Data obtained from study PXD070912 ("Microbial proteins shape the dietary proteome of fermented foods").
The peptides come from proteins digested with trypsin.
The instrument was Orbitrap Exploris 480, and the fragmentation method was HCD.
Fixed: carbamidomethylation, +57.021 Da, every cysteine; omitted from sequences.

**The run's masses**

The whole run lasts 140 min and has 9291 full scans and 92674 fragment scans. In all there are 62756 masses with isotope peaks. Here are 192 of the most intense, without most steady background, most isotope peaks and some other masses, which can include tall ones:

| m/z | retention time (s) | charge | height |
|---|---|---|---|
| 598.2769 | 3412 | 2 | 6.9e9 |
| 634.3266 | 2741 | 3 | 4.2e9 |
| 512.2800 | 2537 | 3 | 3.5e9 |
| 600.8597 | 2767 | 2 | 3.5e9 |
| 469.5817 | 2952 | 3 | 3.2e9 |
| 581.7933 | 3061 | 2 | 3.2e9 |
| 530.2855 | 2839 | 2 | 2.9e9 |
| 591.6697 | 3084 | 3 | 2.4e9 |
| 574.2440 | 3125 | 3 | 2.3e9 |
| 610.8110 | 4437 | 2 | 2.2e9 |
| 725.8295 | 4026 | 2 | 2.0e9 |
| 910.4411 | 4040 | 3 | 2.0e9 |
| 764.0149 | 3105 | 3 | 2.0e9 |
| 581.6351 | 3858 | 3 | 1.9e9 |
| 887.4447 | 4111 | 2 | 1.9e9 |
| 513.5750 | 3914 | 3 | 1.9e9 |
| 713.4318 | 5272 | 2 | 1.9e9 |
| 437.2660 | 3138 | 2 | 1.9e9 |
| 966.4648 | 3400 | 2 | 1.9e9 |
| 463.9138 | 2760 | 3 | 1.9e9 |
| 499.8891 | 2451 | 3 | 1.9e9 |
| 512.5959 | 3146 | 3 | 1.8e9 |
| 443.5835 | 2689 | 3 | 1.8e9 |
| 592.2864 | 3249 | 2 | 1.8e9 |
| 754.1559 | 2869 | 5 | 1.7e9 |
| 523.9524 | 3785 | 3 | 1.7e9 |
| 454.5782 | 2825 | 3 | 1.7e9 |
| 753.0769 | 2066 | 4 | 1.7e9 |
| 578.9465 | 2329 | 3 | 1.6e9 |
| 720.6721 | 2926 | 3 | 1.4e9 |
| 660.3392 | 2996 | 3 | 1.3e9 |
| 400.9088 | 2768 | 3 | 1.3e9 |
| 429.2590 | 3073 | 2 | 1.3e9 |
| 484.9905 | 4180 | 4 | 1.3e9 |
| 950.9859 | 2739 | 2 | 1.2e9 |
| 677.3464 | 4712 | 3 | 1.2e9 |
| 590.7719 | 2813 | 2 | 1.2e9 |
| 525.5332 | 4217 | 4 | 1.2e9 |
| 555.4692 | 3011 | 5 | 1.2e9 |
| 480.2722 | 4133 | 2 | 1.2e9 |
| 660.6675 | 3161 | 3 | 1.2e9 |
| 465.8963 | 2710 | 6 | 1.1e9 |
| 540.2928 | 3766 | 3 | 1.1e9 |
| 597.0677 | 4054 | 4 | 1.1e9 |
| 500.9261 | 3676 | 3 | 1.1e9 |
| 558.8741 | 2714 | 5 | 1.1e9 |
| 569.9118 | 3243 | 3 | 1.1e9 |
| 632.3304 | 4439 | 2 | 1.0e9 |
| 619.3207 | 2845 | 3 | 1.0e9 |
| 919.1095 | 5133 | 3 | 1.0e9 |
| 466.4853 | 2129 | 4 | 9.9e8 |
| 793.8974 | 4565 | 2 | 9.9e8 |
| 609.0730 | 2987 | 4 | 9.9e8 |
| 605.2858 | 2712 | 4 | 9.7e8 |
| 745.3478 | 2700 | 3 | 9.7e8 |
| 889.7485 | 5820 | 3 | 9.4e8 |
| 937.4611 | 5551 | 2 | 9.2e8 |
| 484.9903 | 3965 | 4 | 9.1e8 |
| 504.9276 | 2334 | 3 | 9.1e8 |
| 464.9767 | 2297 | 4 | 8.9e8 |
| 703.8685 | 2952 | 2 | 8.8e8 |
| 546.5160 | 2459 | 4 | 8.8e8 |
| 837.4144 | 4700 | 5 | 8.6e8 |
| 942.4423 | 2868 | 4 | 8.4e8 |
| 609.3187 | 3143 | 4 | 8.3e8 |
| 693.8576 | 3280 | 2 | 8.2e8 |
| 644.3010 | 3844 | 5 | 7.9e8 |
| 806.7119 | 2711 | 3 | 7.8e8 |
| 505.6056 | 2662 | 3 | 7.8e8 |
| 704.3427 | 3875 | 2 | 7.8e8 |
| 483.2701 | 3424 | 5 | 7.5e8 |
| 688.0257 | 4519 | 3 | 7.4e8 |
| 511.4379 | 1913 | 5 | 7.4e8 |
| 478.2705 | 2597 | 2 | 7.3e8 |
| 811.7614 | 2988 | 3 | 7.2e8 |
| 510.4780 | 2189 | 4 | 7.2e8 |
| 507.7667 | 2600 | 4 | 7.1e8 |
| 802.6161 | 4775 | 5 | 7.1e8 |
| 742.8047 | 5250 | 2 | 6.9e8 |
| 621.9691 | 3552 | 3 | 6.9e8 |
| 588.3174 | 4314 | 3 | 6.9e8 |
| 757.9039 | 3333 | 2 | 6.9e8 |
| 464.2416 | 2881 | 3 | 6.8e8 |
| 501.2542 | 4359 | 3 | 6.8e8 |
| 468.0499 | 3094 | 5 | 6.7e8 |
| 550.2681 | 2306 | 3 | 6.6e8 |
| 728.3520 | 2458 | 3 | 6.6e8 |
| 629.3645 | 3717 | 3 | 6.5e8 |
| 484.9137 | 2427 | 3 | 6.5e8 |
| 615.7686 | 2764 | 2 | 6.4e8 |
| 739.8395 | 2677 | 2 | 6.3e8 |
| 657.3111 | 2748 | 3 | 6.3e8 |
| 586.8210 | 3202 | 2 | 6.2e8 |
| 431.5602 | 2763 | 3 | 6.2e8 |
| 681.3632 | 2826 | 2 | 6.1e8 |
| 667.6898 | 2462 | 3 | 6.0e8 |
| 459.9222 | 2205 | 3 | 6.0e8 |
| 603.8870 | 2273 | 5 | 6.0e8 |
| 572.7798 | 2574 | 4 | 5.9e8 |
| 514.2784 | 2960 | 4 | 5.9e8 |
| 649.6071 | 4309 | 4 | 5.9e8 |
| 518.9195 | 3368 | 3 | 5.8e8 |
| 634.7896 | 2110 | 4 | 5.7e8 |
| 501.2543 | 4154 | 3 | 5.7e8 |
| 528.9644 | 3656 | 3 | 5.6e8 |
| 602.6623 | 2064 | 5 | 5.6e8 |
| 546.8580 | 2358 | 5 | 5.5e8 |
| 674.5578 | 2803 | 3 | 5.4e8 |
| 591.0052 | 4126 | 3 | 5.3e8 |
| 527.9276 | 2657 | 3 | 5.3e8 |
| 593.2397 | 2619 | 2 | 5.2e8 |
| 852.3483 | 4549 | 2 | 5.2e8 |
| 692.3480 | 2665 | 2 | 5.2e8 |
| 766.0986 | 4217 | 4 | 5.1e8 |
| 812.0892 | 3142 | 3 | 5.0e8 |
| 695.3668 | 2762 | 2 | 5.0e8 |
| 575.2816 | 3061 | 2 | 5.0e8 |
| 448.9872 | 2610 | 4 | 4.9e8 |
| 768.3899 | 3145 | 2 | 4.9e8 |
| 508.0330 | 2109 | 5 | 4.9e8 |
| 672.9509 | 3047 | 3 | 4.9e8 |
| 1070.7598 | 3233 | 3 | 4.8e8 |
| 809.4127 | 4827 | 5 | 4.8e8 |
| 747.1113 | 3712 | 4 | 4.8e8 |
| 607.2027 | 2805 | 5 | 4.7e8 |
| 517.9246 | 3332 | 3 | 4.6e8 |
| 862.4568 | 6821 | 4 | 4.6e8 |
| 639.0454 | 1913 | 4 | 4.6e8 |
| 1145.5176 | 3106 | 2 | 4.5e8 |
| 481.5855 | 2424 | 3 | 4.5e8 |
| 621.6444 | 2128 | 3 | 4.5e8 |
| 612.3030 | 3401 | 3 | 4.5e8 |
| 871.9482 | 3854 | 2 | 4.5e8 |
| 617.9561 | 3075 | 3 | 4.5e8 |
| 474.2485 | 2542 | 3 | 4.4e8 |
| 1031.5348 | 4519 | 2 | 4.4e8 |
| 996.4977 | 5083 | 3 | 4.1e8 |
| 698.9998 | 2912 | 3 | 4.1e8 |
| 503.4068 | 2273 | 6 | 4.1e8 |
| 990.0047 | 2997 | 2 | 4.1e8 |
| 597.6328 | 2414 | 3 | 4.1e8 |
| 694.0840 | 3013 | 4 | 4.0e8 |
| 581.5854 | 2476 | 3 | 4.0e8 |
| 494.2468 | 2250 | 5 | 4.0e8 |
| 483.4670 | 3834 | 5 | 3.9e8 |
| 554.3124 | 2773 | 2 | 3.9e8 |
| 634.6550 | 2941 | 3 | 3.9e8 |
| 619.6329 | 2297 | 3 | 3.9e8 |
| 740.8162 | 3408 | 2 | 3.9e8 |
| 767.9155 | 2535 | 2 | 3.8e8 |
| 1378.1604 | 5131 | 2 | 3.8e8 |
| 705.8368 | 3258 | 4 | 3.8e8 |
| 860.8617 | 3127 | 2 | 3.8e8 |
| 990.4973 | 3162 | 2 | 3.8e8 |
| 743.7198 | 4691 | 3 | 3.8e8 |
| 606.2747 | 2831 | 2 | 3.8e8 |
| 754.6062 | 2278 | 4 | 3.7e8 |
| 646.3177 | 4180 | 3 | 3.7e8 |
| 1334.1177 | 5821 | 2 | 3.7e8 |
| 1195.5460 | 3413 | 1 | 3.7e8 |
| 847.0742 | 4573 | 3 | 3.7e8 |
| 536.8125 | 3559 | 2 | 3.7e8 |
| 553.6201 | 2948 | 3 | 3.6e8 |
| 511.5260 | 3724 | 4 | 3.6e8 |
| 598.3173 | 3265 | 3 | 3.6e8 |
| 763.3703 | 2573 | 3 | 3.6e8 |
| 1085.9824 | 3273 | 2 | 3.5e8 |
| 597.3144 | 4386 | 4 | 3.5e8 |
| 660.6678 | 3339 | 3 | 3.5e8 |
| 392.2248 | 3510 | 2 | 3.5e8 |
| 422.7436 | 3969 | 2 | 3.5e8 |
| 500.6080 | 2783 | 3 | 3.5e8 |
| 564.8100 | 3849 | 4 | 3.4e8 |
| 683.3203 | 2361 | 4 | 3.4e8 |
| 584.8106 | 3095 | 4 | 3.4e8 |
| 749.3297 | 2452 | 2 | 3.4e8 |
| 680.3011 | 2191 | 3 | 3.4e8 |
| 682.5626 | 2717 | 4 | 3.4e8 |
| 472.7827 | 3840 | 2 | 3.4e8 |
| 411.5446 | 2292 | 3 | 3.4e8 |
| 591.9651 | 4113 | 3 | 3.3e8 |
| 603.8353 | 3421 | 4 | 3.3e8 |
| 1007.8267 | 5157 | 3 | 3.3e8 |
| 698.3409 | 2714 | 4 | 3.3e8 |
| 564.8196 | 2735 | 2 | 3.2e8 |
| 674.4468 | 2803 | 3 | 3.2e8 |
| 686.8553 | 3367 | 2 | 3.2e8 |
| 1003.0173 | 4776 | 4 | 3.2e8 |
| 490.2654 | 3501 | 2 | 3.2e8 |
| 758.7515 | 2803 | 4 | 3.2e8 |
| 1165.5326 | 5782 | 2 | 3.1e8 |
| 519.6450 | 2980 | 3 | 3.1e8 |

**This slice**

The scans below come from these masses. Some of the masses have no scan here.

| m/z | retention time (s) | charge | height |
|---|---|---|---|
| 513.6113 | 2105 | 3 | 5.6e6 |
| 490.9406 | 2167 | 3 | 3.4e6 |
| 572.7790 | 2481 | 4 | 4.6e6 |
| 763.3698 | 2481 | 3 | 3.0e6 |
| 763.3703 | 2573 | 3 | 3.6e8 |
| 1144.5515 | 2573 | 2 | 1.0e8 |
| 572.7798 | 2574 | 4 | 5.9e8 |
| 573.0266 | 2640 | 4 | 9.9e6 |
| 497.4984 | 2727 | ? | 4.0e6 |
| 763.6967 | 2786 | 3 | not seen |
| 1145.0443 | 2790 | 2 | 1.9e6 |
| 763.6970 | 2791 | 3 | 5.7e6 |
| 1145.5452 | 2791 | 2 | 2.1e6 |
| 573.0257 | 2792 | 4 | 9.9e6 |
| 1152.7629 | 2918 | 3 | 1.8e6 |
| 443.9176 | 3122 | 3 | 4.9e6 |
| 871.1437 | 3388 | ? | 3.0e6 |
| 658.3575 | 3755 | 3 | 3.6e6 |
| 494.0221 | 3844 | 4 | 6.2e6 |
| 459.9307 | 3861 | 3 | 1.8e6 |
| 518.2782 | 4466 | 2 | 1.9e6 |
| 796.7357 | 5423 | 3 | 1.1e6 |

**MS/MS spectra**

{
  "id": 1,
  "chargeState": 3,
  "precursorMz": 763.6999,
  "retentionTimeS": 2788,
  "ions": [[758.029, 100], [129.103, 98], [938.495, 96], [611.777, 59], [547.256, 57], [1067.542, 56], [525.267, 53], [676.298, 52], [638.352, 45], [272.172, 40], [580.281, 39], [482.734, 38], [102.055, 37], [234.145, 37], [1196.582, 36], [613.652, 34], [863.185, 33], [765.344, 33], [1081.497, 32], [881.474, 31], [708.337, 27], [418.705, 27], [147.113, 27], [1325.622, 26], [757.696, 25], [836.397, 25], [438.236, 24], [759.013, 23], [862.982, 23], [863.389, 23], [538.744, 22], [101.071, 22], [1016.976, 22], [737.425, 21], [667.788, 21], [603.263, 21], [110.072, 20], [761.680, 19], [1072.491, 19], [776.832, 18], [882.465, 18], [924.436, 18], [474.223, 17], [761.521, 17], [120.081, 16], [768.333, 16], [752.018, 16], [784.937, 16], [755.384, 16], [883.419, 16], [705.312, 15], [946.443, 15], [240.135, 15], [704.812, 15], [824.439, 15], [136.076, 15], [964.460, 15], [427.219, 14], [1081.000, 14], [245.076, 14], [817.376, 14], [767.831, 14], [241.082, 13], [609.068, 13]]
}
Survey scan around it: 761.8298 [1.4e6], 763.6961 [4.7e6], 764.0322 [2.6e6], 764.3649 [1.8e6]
Assigned peaks:
147.113,y1
234.145,y2
438.236,y4
525.267,y5
638.352,y6
737.425,y7
881.474,y9
938.495,y10
1067.542,y11
1196.582,y12
1325.622,y13
1081.000,y20^2
580.281,b5
708.337,b6
836.397,b7
418.705,b7^2
964.460,b8
482.734,b8^2
547.256,b9^2
611.777,b10^2
676.298,b11^2
704.812,b12^2
776.832,b14^2
129.103,y1-H2O
1072.491,y20-NH3^2
240.135,b2-NH3
120.081,b2-H2O^2
946.443,b8-H2O
474.223,b8-NH3^2
538.744,b9-NH3^2
603.263,b10-NH3^2
667.788,b11-NH3^2
767.831,b14-H2O^2
757.696,prec-H2O^3
101.071,Q immonium
102.055,E immonium
110.072,H immonium
705.312,b12^2 iso1
768.333,b14-H2O^2 iso1
1081.497,y20^2 iso1
Peptide call: KQGQ[Deamidated]HQQQEEEGGSVLSGFSK (70%); alternatively KQ[Deamidated]GQHQQQEEEGGSVLSGFSK (15%); alternatively KQGQHQ[Deamidated]QQEEEGGSVLSGFSK (5%)
The fragments leave the site open.

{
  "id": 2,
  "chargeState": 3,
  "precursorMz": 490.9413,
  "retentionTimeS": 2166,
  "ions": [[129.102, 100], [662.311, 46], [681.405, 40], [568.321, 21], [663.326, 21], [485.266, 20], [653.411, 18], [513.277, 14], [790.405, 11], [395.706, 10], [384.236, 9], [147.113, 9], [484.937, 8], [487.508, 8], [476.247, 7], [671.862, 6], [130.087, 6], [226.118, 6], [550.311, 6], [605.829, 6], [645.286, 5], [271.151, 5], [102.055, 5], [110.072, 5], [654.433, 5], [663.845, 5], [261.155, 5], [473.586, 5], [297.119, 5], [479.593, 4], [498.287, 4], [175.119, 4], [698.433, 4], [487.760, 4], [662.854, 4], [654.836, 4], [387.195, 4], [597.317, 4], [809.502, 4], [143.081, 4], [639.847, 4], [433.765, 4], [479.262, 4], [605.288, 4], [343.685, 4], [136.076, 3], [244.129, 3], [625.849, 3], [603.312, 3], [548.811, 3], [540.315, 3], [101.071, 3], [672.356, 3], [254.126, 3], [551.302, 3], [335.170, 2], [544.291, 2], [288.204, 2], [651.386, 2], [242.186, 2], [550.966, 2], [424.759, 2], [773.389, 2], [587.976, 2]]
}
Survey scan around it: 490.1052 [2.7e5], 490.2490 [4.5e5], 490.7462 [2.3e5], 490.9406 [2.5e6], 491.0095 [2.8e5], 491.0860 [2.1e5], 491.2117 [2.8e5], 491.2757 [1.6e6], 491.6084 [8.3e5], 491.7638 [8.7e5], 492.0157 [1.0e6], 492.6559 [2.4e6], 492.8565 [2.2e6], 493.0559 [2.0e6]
Assigned peaks:
147.113,y1
261.155,y2
476.247,y4
605.288,y5
662.311,y6
790.405,y7
395.706,y7^2
544.291,y10^2
271.151,b2
384.236,b3
568.321,b5
681.405,b6
809.502,b7
433.765,b8^2
498.287,b9^2
548.811,b10^2
605.829,b11^2
662.854,b12^2
129.102,y1-H2O
130.087,y1-NH3
244.129,y2-NH3
645.286,y6-NH3
387.195,y7-NH3^2
254.126,b2-NH3
550.311,b5-H2O
424.759,b8-H2O^2
597.317,b11-NH3^2
653.411,a6
484.937,prec-H2O^3
485.266,prec-NH3^3
242.186,int. LK
102.055,E immonium
Peptide call: NRLPSLKGETNNK (99%)

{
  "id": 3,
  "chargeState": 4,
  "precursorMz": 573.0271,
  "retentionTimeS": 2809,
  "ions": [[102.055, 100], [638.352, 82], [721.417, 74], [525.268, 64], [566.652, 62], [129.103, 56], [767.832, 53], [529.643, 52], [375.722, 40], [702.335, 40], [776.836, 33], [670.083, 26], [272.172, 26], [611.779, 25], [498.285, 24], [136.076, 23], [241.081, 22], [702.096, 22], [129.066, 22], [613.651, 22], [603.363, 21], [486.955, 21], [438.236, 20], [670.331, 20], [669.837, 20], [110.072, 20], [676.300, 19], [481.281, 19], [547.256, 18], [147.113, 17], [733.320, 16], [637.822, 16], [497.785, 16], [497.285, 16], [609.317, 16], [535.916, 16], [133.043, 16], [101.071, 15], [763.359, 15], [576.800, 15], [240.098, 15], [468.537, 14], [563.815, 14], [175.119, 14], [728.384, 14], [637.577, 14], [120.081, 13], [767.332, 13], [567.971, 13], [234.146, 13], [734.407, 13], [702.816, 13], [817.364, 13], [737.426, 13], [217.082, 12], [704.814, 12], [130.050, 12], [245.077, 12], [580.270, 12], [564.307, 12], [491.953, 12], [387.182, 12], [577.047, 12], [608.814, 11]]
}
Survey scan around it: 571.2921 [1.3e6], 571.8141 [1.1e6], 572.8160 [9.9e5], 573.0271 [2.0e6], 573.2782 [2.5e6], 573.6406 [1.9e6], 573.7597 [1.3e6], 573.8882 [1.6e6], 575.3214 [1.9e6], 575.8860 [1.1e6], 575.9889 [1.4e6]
Assigned peaks:
147.113,y1
234.146,y2
438.236,y4
525.268,y5
638.352,y6
737.426,y7
547.256,b9^2
611.779,b10^2
676.300,b11^2
704.814,b12^2
733.320,b13^2
776.836,b14^2
129.103,y1-H2O
767.832,b14-H2O^2
817.364,b15-H2O^2
101.071,Q immonium
102.055,E immonium
110.072,H immonium
120.081,F immonium
Peptide call: KQ[Deamidated]GQHQQQEEEGGSVLSGFSK (20%); alternatively KQGQHQQ[Deamidated]QEEEGGSVLSGFSK (20%); alternatively KQGQHQ[Deamidated]QQEEEGGSVLSGFSK (20%); alternatively KQGQHQQQ[Deamidated]EEEGGSVLSGFSK (15%)
The fragments leave the site open.

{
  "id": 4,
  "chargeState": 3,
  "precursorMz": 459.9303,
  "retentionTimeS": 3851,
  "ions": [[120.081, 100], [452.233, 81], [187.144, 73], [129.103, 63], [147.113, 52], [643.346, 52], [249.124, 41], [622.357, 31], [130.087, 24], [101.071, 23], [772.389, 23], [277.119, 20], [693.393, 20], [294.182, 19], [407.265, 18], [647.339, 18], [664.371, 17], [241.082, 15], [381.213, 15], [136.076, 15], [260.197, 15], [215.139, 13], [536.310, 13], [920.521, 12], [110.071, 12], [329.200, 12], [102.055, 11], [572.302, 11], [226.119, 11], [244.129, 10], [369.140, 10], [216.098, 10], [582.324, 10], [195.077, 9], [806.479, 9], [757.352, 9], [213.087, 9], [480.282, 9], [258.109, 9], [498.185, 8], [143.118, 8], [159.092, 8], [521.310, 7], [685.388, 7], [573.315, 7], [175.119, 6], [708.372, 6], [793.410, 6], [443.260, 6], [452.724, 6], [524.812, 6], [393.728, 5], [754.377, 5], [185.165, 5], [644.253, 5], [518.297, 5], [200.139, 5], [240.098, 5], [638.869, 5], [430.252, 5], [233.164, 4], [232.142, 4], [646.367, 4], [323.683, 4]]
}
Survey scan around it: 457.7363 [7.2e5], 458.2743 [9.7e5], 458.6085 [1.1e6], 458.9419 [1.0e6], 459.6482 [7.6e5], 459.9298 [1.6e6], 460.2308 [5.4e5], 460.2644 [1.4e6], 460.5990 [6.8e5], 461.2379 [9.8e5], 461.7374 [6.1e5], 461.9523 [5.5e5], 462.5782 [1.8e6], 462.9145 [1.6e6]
Assigned peaks:
147.113,y1
294.182,y2
407.265,y3
521.310,y4
622.357,y5
693.393,y6
806.479,y7
920.521,y8
524.812,y9^2
582.324,y10^2
638.869,y11^2
215.139,b2
572.302,b5
685.388,b6
129.103,y1-H2O
130.087,y1-NH3
573.315,y10-H2O^2
187.144,a2
120.081,F immonium
Peptide call: TLDKNLATNLFK (99%)

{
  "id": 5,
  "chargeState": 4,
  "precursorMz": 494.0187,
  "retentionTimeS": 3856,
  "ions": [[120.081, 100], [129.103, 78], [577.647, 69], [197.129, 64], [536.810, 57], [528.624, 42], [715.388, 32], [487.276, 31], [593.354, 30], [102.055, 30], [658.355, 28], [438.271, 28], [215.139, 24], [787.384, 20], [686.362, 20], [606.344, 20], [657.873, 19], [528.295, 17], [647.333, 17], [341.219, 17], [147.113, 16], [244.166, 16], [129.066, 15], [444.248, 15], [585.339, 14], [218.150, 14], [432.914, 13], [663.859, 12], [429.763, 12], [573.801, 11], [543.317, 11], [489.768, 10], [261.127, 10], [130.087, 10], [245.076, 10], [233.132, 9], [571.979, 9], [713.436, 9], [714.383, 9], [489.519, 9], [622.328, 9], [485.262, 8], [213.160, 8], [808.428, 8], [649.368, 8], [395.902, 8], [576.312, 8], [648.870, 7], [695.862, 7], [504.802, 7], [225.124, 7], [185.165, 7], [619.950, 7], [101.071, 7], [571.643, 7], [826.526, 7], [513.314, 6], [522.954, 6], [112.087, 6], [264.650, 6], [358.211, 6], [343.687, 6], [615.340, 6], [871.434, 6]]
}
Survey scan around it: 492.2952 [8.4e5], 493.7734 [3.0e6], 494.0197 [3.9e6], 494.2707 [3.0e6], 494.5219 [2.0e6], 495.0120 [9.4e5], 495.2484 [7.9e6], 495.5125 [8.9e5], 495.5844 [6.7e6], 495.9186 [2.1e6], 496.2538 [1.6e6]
Assigned peaks:
147.113,y1
244.166,y2
341.219,y3
438.271,y4
585.339,y5
713.436,y6
826.526,y7
513.314,y9^2
606.344,y11^2
663.859,y12^2
714.383,y13^2
528.624,y14^3
577.647,y15^3
615.340,y16^3
129.103,y1-H2O
130.087,y1-NH3
504.802,y9-NH3^2
225.124,b2-H2O
528.295,b4-H2O
264.650,b4-H2O^2
102.055,a1
215.139,a2
489.519,prec-H2O^4
658.355,prec^3
101.071,Q immonium
112.087,R-NH3 immonium
120.081,F immonium
489.768,prec-H2O^4 iso1
Peptide call: EIFRTDGEQALKFPPPK (99%)

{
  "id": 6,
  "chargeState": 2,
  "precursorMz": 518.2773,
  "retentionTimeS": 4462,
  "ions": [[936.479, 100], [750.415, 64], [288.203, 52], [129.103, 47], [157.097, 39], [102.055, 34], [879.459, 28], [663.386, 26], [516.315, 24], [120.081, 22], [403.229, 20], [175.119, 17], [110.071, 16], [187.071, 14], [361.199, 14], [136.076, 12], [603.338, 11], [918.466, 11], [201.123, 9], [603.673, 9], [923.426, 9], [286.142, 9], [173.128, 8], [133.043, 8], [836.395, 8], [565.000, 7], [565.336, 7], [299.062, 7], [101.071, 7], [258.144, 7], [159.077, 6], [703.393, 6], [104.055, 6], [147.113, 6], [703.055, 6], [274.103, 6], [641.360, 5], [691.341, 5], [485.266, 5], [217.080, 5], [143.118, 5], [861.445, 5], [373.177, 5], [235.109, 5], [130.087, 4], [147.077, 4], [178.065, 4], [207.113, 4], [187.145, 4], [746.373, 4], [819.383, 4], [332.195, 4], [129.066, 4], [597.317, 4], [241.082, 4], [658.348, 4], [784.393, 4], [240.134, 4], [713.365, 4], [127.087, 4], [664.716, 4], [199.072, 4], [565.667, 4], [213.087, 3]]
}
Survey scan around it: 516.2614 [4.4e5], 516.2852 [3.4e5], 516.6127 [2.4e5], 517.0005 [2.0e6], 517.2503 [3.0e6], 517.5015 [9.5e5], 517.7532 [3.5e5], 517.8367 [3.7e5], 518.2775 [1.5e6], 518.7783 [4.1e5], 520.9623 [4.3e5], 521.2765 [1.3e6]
Assigned peaks:
175.119,y1
288.203,y2
403.229,y3
516.315,y4
663.386,y5
332.195,y5^2
750.415,y6
879.459,y7
936.479,y8
157.097,b2
286.142,b3
861.445,b8
918.466,y8-H2O
129.103,a2
258.144,a3
159.077,int. GE-CO
187.071,int. GE
199.072,int. ES-H2O
207.113,int. SF-CO
217.080,int. ES
235.109,int. SF
274.103,int. GES
102.055,E immonium
120.081,F immonium
Peptide call: VGESFLDLR (99%)

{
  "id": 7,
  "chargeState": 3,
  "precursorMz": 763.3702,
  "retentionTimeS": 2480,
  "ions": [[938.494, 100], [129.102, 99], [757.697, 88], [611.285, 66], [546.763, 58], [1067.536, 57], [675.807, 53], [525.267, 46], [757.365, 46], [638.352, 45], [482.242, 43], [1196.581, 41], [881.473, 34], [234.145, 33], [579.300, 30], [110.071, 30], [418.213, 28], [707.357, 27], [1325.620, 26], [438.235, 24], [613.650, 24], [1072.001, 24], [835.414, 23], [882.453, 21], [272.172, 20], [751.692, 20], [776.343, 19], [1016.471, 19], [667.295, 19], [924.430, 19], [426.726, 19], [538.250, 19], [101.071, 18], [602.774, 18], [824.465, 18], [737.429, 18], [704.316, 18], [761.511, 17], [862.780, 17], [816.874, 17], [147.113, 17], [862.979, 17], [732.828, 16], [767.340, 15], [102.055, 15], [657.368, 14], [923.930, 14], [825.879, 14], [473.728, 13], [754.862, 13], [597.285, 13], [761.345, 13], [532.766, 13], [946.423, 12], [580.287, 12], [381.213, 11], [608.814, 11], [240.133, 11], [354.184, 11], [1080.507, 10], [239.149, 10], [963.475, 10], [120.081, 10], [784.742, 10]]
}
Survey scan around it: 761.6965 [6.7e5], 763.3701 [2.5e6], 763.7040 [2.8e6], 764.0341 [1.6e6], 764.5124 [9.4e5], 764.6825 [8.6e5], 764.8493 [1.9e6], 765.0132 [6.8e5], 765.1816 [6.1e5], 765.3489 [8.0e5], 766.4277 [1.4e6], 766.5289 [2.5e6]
Assigned peaks:
147.113,y1
234.145,y2
381.213,y3
438.235,y4
525.267,y5
638.352,y6
881.473,y9
938.494,y10
1067.536,y11
1196.581,y12
1325.620,y13
923.930,y17^2
1016.471,y19^2
1080.507,y20^2
579.300,b5
707.357,b6
354.184,b6^2
835.414,b7
418.213,b7^2
963.475,b8
482.242,b8^2
546.763,b9^2
611.285,b10^2
675.807,b11^2
704.316,b12^2
732.828,b13^2
776.343,b14^2
825.879,b15^2
129.102,y1-H2O
239.149,b2-H2O
240.133,b2-NH3
120.081,b2-H2O^2
473.728,b8-NH3^2
538.250,b9-NH3^2
602.774,b10-NH3^2
667.295,b11-NH3^2
767.340,b14-H2O^2
816.874,b15-H2O^2
757.365,prec-H2O^3
757.697,prec-NH3^3
101.071,Q immonium
102.055,E immonium
110.071,H immonium
924.430,y17^2 iso1
Peptide call: KQGQHQQQEEEGGSVLSGFSK (99%)

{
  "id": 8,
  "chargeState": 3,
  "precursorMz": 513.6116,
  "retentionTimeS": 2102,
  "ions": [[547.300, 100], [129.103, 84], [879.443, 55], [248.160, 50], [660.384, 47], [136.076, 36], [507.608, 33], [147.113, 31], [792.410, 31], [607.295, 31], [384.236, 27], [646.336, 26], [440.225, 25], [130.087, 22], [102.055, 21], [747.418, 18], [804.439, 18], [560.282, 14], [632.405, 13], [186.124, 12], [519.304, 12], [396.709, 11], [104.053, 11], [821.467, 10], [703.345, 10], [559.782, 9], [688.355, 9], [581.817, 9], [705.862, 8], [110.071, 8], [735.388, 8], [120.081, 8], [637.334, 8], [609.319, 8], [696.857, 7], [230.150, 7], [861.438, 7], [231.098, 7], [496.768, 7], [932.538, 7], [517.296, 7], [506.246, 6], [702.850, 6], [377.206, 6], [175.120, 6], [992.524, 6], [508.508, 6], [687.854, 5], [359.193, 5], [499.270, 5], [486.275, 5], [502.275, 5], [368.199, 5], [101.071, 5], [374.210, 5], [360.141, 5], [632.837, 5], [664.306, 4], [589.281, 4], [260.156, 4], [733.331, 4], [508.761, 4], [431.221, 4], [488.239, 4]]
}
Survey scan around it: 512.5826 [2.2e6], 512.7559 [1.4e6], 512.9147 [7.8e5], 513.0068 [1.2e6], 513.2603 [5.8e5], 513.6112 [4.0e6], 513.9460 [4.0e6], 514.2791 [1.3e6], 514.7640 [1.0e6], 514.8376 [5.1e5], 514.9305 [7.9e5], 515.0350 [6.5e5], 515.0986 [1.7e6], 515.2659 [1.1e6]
Assigned peaks:
147.113,y1
248.160,y2
377.206,y3
506.246,y4
607.295,y5
735.388,y6
368.199,y6^2
792.410,y7
396.709,y7^2
879.443,y8
440.225,y8^2
992.524,y9
496.768,y9^2
384.236,b4
547.300,b5
660.384,b6
747.418,b7
374.210,b7^2
804.439,b8
932.538,b9
517.296,b10^2
581.817,b11^2
646.336,b12^2
696.857,b13^2
129.103,y1-H2O
130.087,y1-NH3
230.150,y2-H2O
359.193,y3-H2O
488.239,y4-H2O
589.281,y5-H2O
861.438,y8-H2O
431.221,y8-H2O^2
637.334,b12-H2O^2
687.854,b13-H2O^2
519.304,a5
507.608,prec-H2O^3
186.124,int. GK
231.098,int. TE
360.141,int. TEE
102.055,E immonium
136.076,Y immonium
Peptide call: RAVGYLSGKTEETK (99%)

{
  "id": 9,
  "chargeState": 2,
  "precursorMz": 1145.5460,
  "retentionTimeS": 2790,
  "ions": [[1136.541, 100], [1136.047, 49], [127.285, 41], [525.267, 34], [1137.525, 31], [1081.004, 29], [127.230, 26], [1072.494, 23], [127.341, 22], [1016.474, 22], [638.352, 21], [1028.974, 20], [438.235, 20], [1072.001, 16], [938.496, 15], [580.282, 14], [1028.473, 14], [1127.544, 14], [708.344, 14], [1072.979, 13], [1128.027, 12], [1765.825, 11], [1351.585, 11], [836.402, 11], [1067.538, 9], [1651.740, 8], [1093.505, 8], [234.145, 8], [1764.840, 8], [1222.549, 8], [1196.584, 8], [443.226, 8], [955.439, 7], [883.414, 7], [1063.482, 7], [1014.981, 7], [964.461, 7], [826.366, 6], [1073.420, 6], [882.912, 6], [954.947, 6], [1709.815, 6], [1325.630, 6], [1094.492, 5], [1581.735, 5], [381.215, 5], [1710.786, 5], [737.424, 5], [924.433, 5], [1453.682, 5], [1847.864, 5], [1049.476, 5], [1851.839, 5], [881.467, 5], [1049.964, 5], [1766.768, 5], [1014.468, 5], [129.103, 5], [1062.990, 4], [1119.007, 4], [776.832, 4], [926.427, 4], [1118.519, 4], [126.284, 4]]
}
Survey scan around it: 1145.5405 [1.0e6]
Assigned peaks:
234.145,y2
381.215,y3
438.235,y4
525.267,y5
638.352,y6
737.424,y7
881.467,y9
938.496,y10
1067.538,y11
1196.584,y12
1325.630,y13
1453.682,y14
1581.735,y15
1709.815,y16
1016.474,y19^2
1081.004,y20^2
443.226,b4
580.282,b5
708.344,b6
836.402,b7
964.461,b8
1093.505,b9
1222.549,b10
1351.585,b11
776.832,b14^2
1651.740,b15
826.366,b15^2
1764.840,b16
882.912,b16^2
1851.839,b17
926.427,b17^2
954.947,b18^2
1028.473,b19^2
1072.001,b20^2
129.103,y1-H2O
1072.494,y20-NH3^2
1062.990,b20-H2O^2
1063.482,b20-NH3^2
1136.047,prec-H2O^2
1136.541,prec-NH3^2
883.414,b16^2 iso1
1028.974,b19^2 iso1
Peptide call: KQ[Deamidated]GQHQQQEEEGGSVLSGFSK with an M+1 precursor (90%)

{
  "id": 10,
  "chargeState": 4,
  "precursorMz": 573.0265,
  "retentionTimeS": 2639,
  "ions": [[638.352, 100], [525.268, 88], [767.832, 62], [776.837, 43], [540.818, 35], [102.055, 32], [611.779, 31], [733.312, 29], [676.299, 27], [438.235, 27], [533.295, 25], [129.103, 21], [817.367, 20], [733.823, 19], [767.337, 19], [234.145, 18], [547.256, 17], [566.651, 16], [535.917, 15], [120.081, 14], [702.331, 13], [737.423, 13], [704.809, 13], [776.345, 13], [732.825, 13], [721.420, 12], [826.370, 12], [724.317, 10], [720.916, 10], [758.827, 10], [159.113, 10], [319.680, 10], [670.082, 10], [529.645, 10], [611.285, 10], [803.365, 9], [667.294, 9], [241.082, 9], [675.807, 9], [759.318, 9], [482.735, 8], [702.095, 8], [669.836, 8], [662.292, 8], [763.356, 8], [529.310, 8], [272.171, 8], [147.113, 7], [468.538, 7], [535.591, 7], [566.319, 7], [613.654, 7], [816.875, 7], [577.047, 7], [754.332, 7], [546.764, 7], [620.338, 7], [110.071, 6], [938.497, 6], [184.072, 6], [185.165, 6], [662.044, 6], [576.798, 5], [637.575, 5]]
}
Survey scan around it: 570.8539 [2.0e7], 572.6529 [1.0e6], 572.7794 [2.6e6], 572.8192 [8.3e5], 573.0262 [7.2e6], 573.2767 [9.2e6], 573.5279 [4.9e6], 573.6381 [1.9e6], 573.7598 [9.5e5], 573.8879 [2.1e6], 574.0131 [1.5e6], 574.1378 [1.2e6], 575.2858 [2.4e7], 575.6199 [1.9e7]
Assigned peaks:
147.113,y1
234.145,y2
438.235,y4
525.268,y5
638.352,y6
319.680,y6^2
737.423,y7
938.497,y10
482.735,b8^2
547.256,b9^2
611.779,b10^2
676.299,b11^2
704.809,b12^2
776.837,b14^2
826.370,b15^2
129.103,y1-H2O
620.338,y6-H2O
120.081,b2-H2O^2
667.294,b11-H2O^2
724.317,b13-H2O^2
767.832,b14-H2O^2
817.367,b15-H2O^2
102.055,E immonium
110.071,H immonium
Peptide call: KQGQHQ[Deamidated]QQEEEGGSVLSGFSK (25%); alternatively KQ[Deamidated]GQHQQQEEEGGSVLSGFSK (20%); alternatively KQGQHQQ[Deamidated]QEEEGGSVLSGFSK (20%); alternatively KQGQHQQQ[Deamidated]EEEGGSVLSGFSK (15%)
The fragments leave the site open.

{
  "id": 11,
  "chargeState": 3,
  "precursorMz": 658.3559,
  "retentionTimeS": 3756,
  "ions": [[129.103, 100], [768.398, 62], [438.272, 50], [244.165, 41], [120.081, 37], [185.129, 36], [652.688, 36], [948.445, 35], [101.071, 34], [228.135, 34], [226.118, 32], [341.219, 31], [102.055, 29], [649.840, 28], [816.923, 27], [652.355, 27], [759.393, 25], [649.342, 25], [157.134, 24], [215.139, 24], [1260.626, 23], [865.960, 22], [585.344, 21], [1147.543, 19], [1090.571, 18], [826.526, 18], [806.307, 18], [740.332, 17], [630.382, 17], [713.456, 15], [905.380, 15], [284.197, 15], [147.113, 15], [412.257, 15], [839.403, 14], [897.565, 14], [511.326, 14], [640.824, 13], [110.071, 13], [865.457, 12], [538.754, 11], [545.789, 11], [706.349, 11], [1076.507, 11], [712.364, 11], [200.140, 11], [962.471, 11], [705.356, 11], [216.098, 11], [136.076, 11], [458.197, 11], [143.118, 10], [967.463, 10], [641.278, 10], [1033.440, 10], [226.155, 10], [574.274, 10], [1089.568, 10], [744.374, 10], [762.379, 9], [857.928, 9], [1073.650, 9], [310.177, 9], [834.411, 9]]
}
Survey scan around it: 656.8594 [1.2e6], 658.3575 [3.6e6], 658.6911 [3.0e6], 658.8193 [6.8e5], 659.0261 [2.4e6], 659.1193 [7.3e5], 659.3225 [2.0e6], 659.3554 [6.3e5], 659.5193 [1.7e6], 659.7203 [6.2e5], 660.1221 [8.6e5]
The same neutral mass as scan 5, at another charge, but 2 min earlier. The peaks in common include that scan's y1, y2, y3, y4, y5 and y7.
Assigned peaks:
147.113,y1
244.165,y2
341.219,y3
438.272,y4
585.344,y5
826.526,y7
897.565,y8
865.960,y15^2
762.379,b6
948.445,b8
1076.507,b9
538.754,b9^2
1147.543,b10
574.274,b10^2
1260.626,b11
768.398,b13^2
816.923,b14^2
865.457,b15^2
129.103,y1-H2O
226.155,y2-H2O
744.374,b6-H2O
759.393,b13-H2O^2
102.055,a1
215.139,a2
652.355,prec-H2O^3
652.688,prec-NH3^3
157.134,int. AL-CO
185.129,int. AL
101.071,Q immonium
120.081,F immonium
Peptide call: EIFRTDGEQALKFPPPK (99%)

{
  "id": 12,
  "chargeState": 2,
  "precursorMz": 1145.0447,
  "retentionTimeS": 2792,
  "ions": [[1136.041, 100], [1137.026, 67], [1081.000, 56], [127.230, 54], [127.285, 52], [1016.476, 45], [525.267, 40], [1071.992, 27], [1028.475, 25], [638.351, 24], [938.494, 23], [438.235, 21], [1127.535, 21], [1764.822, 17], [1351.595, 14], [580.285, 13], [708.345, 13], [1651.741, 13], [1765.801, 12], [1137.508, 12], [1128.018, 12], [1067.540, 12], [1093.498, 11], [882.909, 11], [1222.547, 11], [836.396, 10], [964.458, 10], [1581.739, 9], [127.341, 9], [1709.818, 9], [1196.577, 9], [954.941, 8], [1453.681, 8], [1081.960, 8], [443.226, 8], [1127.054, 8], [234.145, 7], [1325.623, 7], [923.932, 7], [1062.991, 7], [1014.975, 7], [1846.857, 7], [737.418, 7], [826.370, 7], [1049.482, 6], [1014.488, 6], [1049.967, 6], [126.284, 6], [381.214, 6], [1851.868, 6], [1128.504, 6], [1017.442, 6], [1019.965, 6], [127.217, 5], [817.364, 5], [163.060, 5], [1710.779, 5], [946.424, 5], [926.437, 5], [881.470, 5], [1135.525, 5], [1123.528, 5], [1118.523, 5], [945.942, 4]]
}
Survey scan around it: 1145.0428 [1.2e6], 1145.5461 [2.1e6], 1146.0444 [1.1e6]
Relative to scan 7, the neutral mass is about 0.99 Da heavier. Recurring here: scan 7's y6, y9, y10, y11, y12, y13, y17^2 and y19^2. Shifted by that mass, divided by the ion's charge: scan 7's b5 to 580.285, b6 to 708.345, b7 to 836.396, b8 to 964.458, b15^2 to 826.370.
Assigned peaks:
234.145,y2
381.214,y3
438.235,y4
525.267,y5
638.351,y6
737.418,y7
881.470,y9
938.494,y10
1067.540,y11
1196.577,y12
1325.623,y13
1453.681,y14
1581.739,y15
1709.818,y16
1846.857,y17
923.932,y17^2
1016.476,y19^2
1081.000,y20^2
443.226,b4
580.285,b5
708.345,b6
836.396,b7
964.458,b8
1093.498,b9
1222.547,b10
1351.595,b11
1651.741,b15
826.370,b15^2
1764.822,b16
882.909,b16^2
1851.868,b17
926.437,b17^2
954.941,b18^2
1028.475,b19^2
1071.992,b20^2
817.364,b15-H2O^2
945.942,b18-H2O^2
946.424,b18-NH3^2
1019.965,b19-NH3^2
1062.991,b20-H2O^2
1136.041,prec-H2O^2
Peptide call: KQ[Deamidated]GQHQQQEEEGGSVLSGFSK (95%)

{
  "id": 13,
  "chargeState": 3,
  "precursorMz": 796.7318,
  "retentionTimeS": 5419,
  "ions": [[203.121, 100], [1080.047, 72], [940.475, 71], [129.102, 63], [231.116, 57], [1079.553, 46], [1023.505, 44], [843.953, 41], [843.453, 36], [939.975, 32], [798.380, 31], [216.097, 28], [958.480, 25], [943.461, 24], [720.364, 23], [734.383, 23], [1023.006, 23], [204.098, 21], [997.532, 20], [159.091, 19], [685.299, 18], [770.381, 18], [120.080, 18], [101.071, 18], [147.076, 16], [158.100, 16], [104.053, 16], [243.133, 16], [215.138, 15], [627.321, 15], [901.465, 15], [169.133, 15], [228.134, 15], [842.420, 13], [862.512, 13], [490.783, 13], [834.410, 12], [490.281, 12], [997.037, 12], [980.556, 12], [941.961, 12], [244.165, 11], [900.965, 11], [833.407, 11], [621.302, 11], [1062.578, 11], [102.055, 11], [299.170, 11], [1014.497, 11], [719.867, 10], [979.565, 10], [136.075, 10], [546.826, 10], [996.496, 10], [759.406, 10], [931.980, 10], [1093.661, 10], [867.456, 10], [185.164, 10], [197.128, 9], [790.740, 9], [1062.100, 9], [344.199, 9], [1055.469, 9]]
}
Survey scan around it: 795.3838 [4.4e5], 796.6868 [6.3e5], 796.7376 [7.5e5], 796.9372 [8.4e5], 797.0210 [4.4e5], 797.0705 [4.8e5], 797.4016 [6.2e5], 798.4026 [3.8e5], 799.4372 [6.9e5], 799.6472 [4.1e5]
Assigned peaks:
834.410,y8
843.453,y16^2
900.965,y17^2
958.480,y18^2
1023.006,y19^2
1079.553,y20^2
231.116,b2
344.199,b3
102.055,y1-H2O
1014.497,y19-NH3^2
203.121,a2
790.740,prec-H2O^3
101.071,Q immonium
104.053,M immonium
843.953,y16^2 iso1
901.465,y17^2 iso1
1023.505,y19^2 iso1
1080.047,y20^2 iso1
Peptide call: MVLEDDPNSLLQKAADLEASKT (90%)

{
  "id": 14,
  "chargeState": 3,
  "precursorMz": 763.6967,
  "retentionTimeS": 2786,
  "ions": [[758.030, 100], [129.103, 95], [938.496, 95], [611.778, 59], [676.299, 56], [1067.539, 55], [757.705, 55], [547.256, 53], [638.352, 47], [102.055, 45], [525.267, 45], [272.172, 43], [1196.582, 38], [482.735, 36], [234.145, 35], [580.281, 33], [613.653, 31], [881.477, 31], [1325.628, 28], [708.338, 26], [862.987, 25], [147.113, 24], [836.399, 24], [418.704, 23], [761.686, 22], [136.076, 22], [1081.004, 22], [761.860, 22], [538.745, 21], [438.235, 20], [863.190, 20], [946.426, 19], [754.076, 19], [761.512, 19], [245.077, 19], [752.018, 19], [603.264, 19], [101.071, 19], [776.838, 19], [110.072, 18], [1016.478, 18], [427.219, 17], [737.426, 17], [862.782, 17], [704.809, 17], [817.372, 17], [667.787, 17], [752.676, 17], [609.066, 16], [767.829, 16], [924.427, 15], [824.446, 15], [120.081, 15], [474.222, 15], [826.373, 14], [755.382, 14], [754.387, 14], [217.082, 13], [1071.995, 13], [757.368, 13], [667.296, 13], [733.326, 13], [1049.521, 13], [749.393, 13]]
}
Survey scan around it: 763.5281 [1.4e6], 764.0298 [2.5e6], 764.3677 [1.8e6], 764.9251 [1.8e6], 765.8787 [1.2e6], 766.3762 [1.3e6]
The same neutral mass as scan 12, in a different charge state and at about the same time. Recurring here: scan 12's y7, y9, y10, y11, y12, y13, y19^2 and y20^2.
Assigned peaks:
147.113,y1
234.145,y2
438.235,y4
525.267,y5
638.352,y6
737.426,y7
824.446,y8
881.477,y9
938.496,y10
1067.539,y11
1196.582,y12
1325.628,y13
1016.478,y19^2
1081.004,y20^2
580.281,b5
708.338,b6
836.399,b7
418.704,b7^2
482.735,b8^2
547.256,b9^2
611.778,b10^2
676.299,b11^2
704.809,b12^2
733.326,b13^2
776.838,b14^2
826.373,b15^2
1071.995,b20^2
129.103,y1-H2O
1049.521,y11-H2O
474.222,b8-NH3^2
538.745,b9-NH3^2
603.264,b10-NH3^2
667.296,b11-H2O^2
667.787,b11-NH3^2
767.829,b14-H2O^2
817.372,b15-H2O^2
946.426,b18-NH3^2
757.705,prec-H2O^3
758.030,prec-NH3^3
101.071,Q immonium
102.055,E immonium
110.072,H immonium
120.081,F immonium
Peptide call: KQ[Deamidated]GQHQQQEEEGGSVLSGFSK (80%); alternatively KQGQ[Deamidated]HQQQEEEGGSVLSGFSK (10%); alternatively KQGQHQ[Deamidated]QQEEEGGSVLSGFSK (5%)
The fragments leave the site open.

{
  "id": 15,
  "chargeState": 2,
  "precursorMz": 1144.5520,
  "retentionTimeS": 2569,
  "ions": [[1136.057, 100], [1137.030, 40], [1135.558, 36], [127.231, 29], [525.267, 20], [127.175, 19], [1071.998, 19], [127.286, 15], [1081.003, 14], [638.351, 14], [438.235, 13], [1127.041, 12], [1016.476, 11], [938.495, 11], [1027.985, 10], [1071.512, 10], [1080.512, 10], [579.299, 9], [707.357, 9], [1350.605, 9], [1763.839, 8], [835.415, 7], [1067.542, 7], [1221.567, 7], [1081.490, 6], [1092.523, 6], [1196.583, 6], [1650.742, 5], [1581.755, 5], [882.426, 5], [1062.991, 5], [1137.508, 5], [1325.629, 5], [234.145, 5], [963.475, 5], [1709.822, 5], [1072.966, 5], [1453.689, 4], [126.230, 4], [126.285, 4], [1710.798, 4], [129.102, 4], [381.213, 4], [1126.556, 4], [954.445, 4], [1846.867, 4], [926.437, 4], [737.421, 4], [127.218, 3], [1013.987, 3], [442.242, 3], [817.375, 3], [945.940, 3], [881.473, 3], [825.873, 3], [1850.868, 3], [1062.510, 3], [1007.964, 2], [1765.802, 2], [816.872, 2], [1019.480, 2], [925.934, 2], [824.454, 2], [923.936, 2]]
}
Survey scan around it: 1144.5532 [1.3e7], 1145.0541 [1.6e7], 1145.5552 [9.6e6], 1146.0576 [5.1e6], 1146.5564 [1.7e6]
Same neutral mass as scan 7, in a different charge state. The peaks in common include that scan's y9, y10, y11, y12, y13, y17^2, y19^2 and y20^2.
Assigned peaks:
234.145,y2
381.213,y3
438.235,y4
525.267,y5
638.351,y6
737.421,y7
824.454,y8
881.473,y9
938.495,y10
1067.542,y11
1196.583,y12
1325.629,y13
1453.689,y14
1581.755,y15
1709.822,y16
1846.867,y17
923.936,y17^2
1016.476,y19^2
1080.512,y20^2
442.242,b4
579.299,b5
707.357,b6
835.415,b7
963.475,b8
1092.523,b9
1221.567,b10
1350.605,b11
1650.742,b15
825.873,b15^2
1763.839,b16
882.426,b16^2
1850.868,b17
925.934,b17^2
954.445,b18^2
1027.985,b19^2
1071.512,b20^2
129.102,y1-H2O
1007.964,y19-NH3^2
1071.998,y20-NH3^2
816.872,b15-H2O^2
817.375,b15-NH3^2
945.940,b18-NH3^2
1019.480,b19-NH3^2
1062.510,b20-H2O^2
1062.991,b20-NH3^2
1135.558,prec-H2O^2
1136.057,prec-NH3^2
926.437,b17^2 iso1
Peptide call: KQGQHQQQEEEGGSVLSGFSK (99%)

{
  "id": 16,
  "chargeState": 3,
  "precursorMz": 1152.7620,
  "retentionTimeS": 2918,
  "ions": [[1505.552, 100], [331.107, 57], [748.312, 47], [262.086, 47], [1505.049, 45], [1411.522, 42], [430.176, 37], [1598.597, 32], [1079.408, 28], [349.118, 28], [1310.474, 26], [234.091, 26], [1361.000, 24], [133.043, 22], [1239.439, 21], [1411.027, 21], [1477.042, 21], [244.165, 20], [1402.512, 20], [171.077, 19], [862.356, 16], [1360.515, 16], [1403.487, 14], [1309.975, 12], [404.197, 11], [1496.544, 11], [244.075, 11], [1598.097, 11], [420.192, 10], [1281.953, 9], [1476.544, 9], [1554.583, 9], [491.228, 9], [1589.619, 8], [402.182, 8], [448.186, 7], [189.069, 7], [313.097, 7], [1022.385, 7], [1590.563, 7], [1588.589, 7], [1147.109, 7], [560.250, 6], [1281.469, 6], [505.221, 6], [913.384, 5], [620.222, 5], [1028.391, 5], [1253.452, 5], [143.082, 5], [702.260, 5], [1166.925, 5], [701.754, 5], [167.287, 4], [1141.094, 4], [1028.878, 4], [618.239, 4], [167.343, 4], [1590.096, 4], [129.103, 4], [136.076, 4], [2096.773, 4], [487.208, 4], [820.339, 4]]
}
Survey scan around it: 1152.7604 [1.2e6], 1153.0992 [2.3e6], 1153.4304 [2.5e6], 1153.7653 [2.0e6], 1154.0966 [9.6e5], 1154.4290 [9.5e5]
Assigned peaks:
244.165,y2
404.197,y3
491.228,y4
748.312,y6
862.356,y7
1022.385,y8
1079.408,y9
1239.439,y10
620.222,y10^2
1402.512,y11
701.754,y11^2
1166.925,y19^2
1281.469,y22^2
1309.975,y23^2
1411.027,y25^2
1476.544,y26^2
1505.049,y27^2
1554.583,y28^2
1598.097,y29^2
262.086,b2
349.118,b3
448.186,b4
129.103,y1-H2O
1496.544,y27-NH3^2
244.075,b2-H2O
331.107,b3-H2O
430.176,b4-H2O
618.239,b6-H2O
820.339,b8-H2O
133.043,a1
234.091,a2
420.192,a4
189.069,int. GM
136.076,Y immonium
702.260,y11^2 iso1
1310.474,y23^2 iso1
1411.522,y25^2 iso1
1477.042,y26^2 iso1
1505.552,y27^2 iso1
1598.597,y29^2 iso1
Peptide call: CTSVGMTTGGGDHVTCSCGEYCGCNPCSCPK (99%)

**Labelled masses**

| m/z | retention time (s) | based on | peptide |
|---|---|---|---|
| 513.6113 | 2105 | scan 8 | RAVGYLSGKTEETK |
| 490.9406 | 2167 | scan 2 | NRLPSLKGETNNK |
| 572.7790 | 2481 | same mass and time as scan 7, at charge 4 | KQGQHQQQEEEGGSVLSGFSK |
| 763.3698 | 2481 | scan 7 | KQGQHQQQEEEGGSVLSGFSK |
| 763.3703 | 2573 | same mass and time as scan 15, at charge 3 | KQGQHQQQEEEGGSVLSGFSK |
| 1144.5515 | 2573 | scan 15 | KQGQHQQQEEEGGSVLSGFSK |
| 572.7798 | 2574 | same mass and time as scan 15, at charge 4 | KQGQHQQQEEEGGSVLSGFSK |
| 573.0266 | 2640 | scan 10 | KQGQHQ[Deamidated]QQEEEGGSVLSGFSK (only a guess) |
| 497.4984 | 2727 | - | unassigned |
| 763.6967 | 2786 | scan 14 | KQ[Deamidated]GQHQQQEEEGGSVLSGFSK (site uncertain) |
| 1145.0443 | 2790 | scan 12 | KQ[Deamidated]GQHQQQEEEGGSVLSGFSK |
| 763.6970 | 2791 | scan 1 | KQGQ[Deamidated]HQQQEEEGGSVLSGFSK (site uncertain) |
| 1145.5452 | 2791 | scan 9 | KQ[Deamidated]GQHQQQEEEGGSVLSGFSK with an M+1 precursor |
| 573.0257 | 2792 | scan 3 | KQ[Deamidated]GQHQQQEEEGGSVLSGFSK (only a guess) |
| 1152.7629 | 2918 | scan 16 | CTSVGMTTGGGDHVTCSCGEYCGCNPCSCPK |
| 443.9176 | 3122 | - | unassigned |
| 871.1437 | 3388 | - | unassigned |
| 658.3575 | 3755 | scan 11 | EIFRTDGEQALKFPPPK |
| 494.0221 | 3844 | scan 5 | EIFRTDGEQALKFPPPK |
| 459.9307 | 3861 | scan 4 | TLDKNLATNLFK |
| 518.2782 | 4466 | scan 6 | VGESFLDLR |
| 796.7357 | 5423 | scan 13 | MVLEDDPNSLLQKAADLEASKT |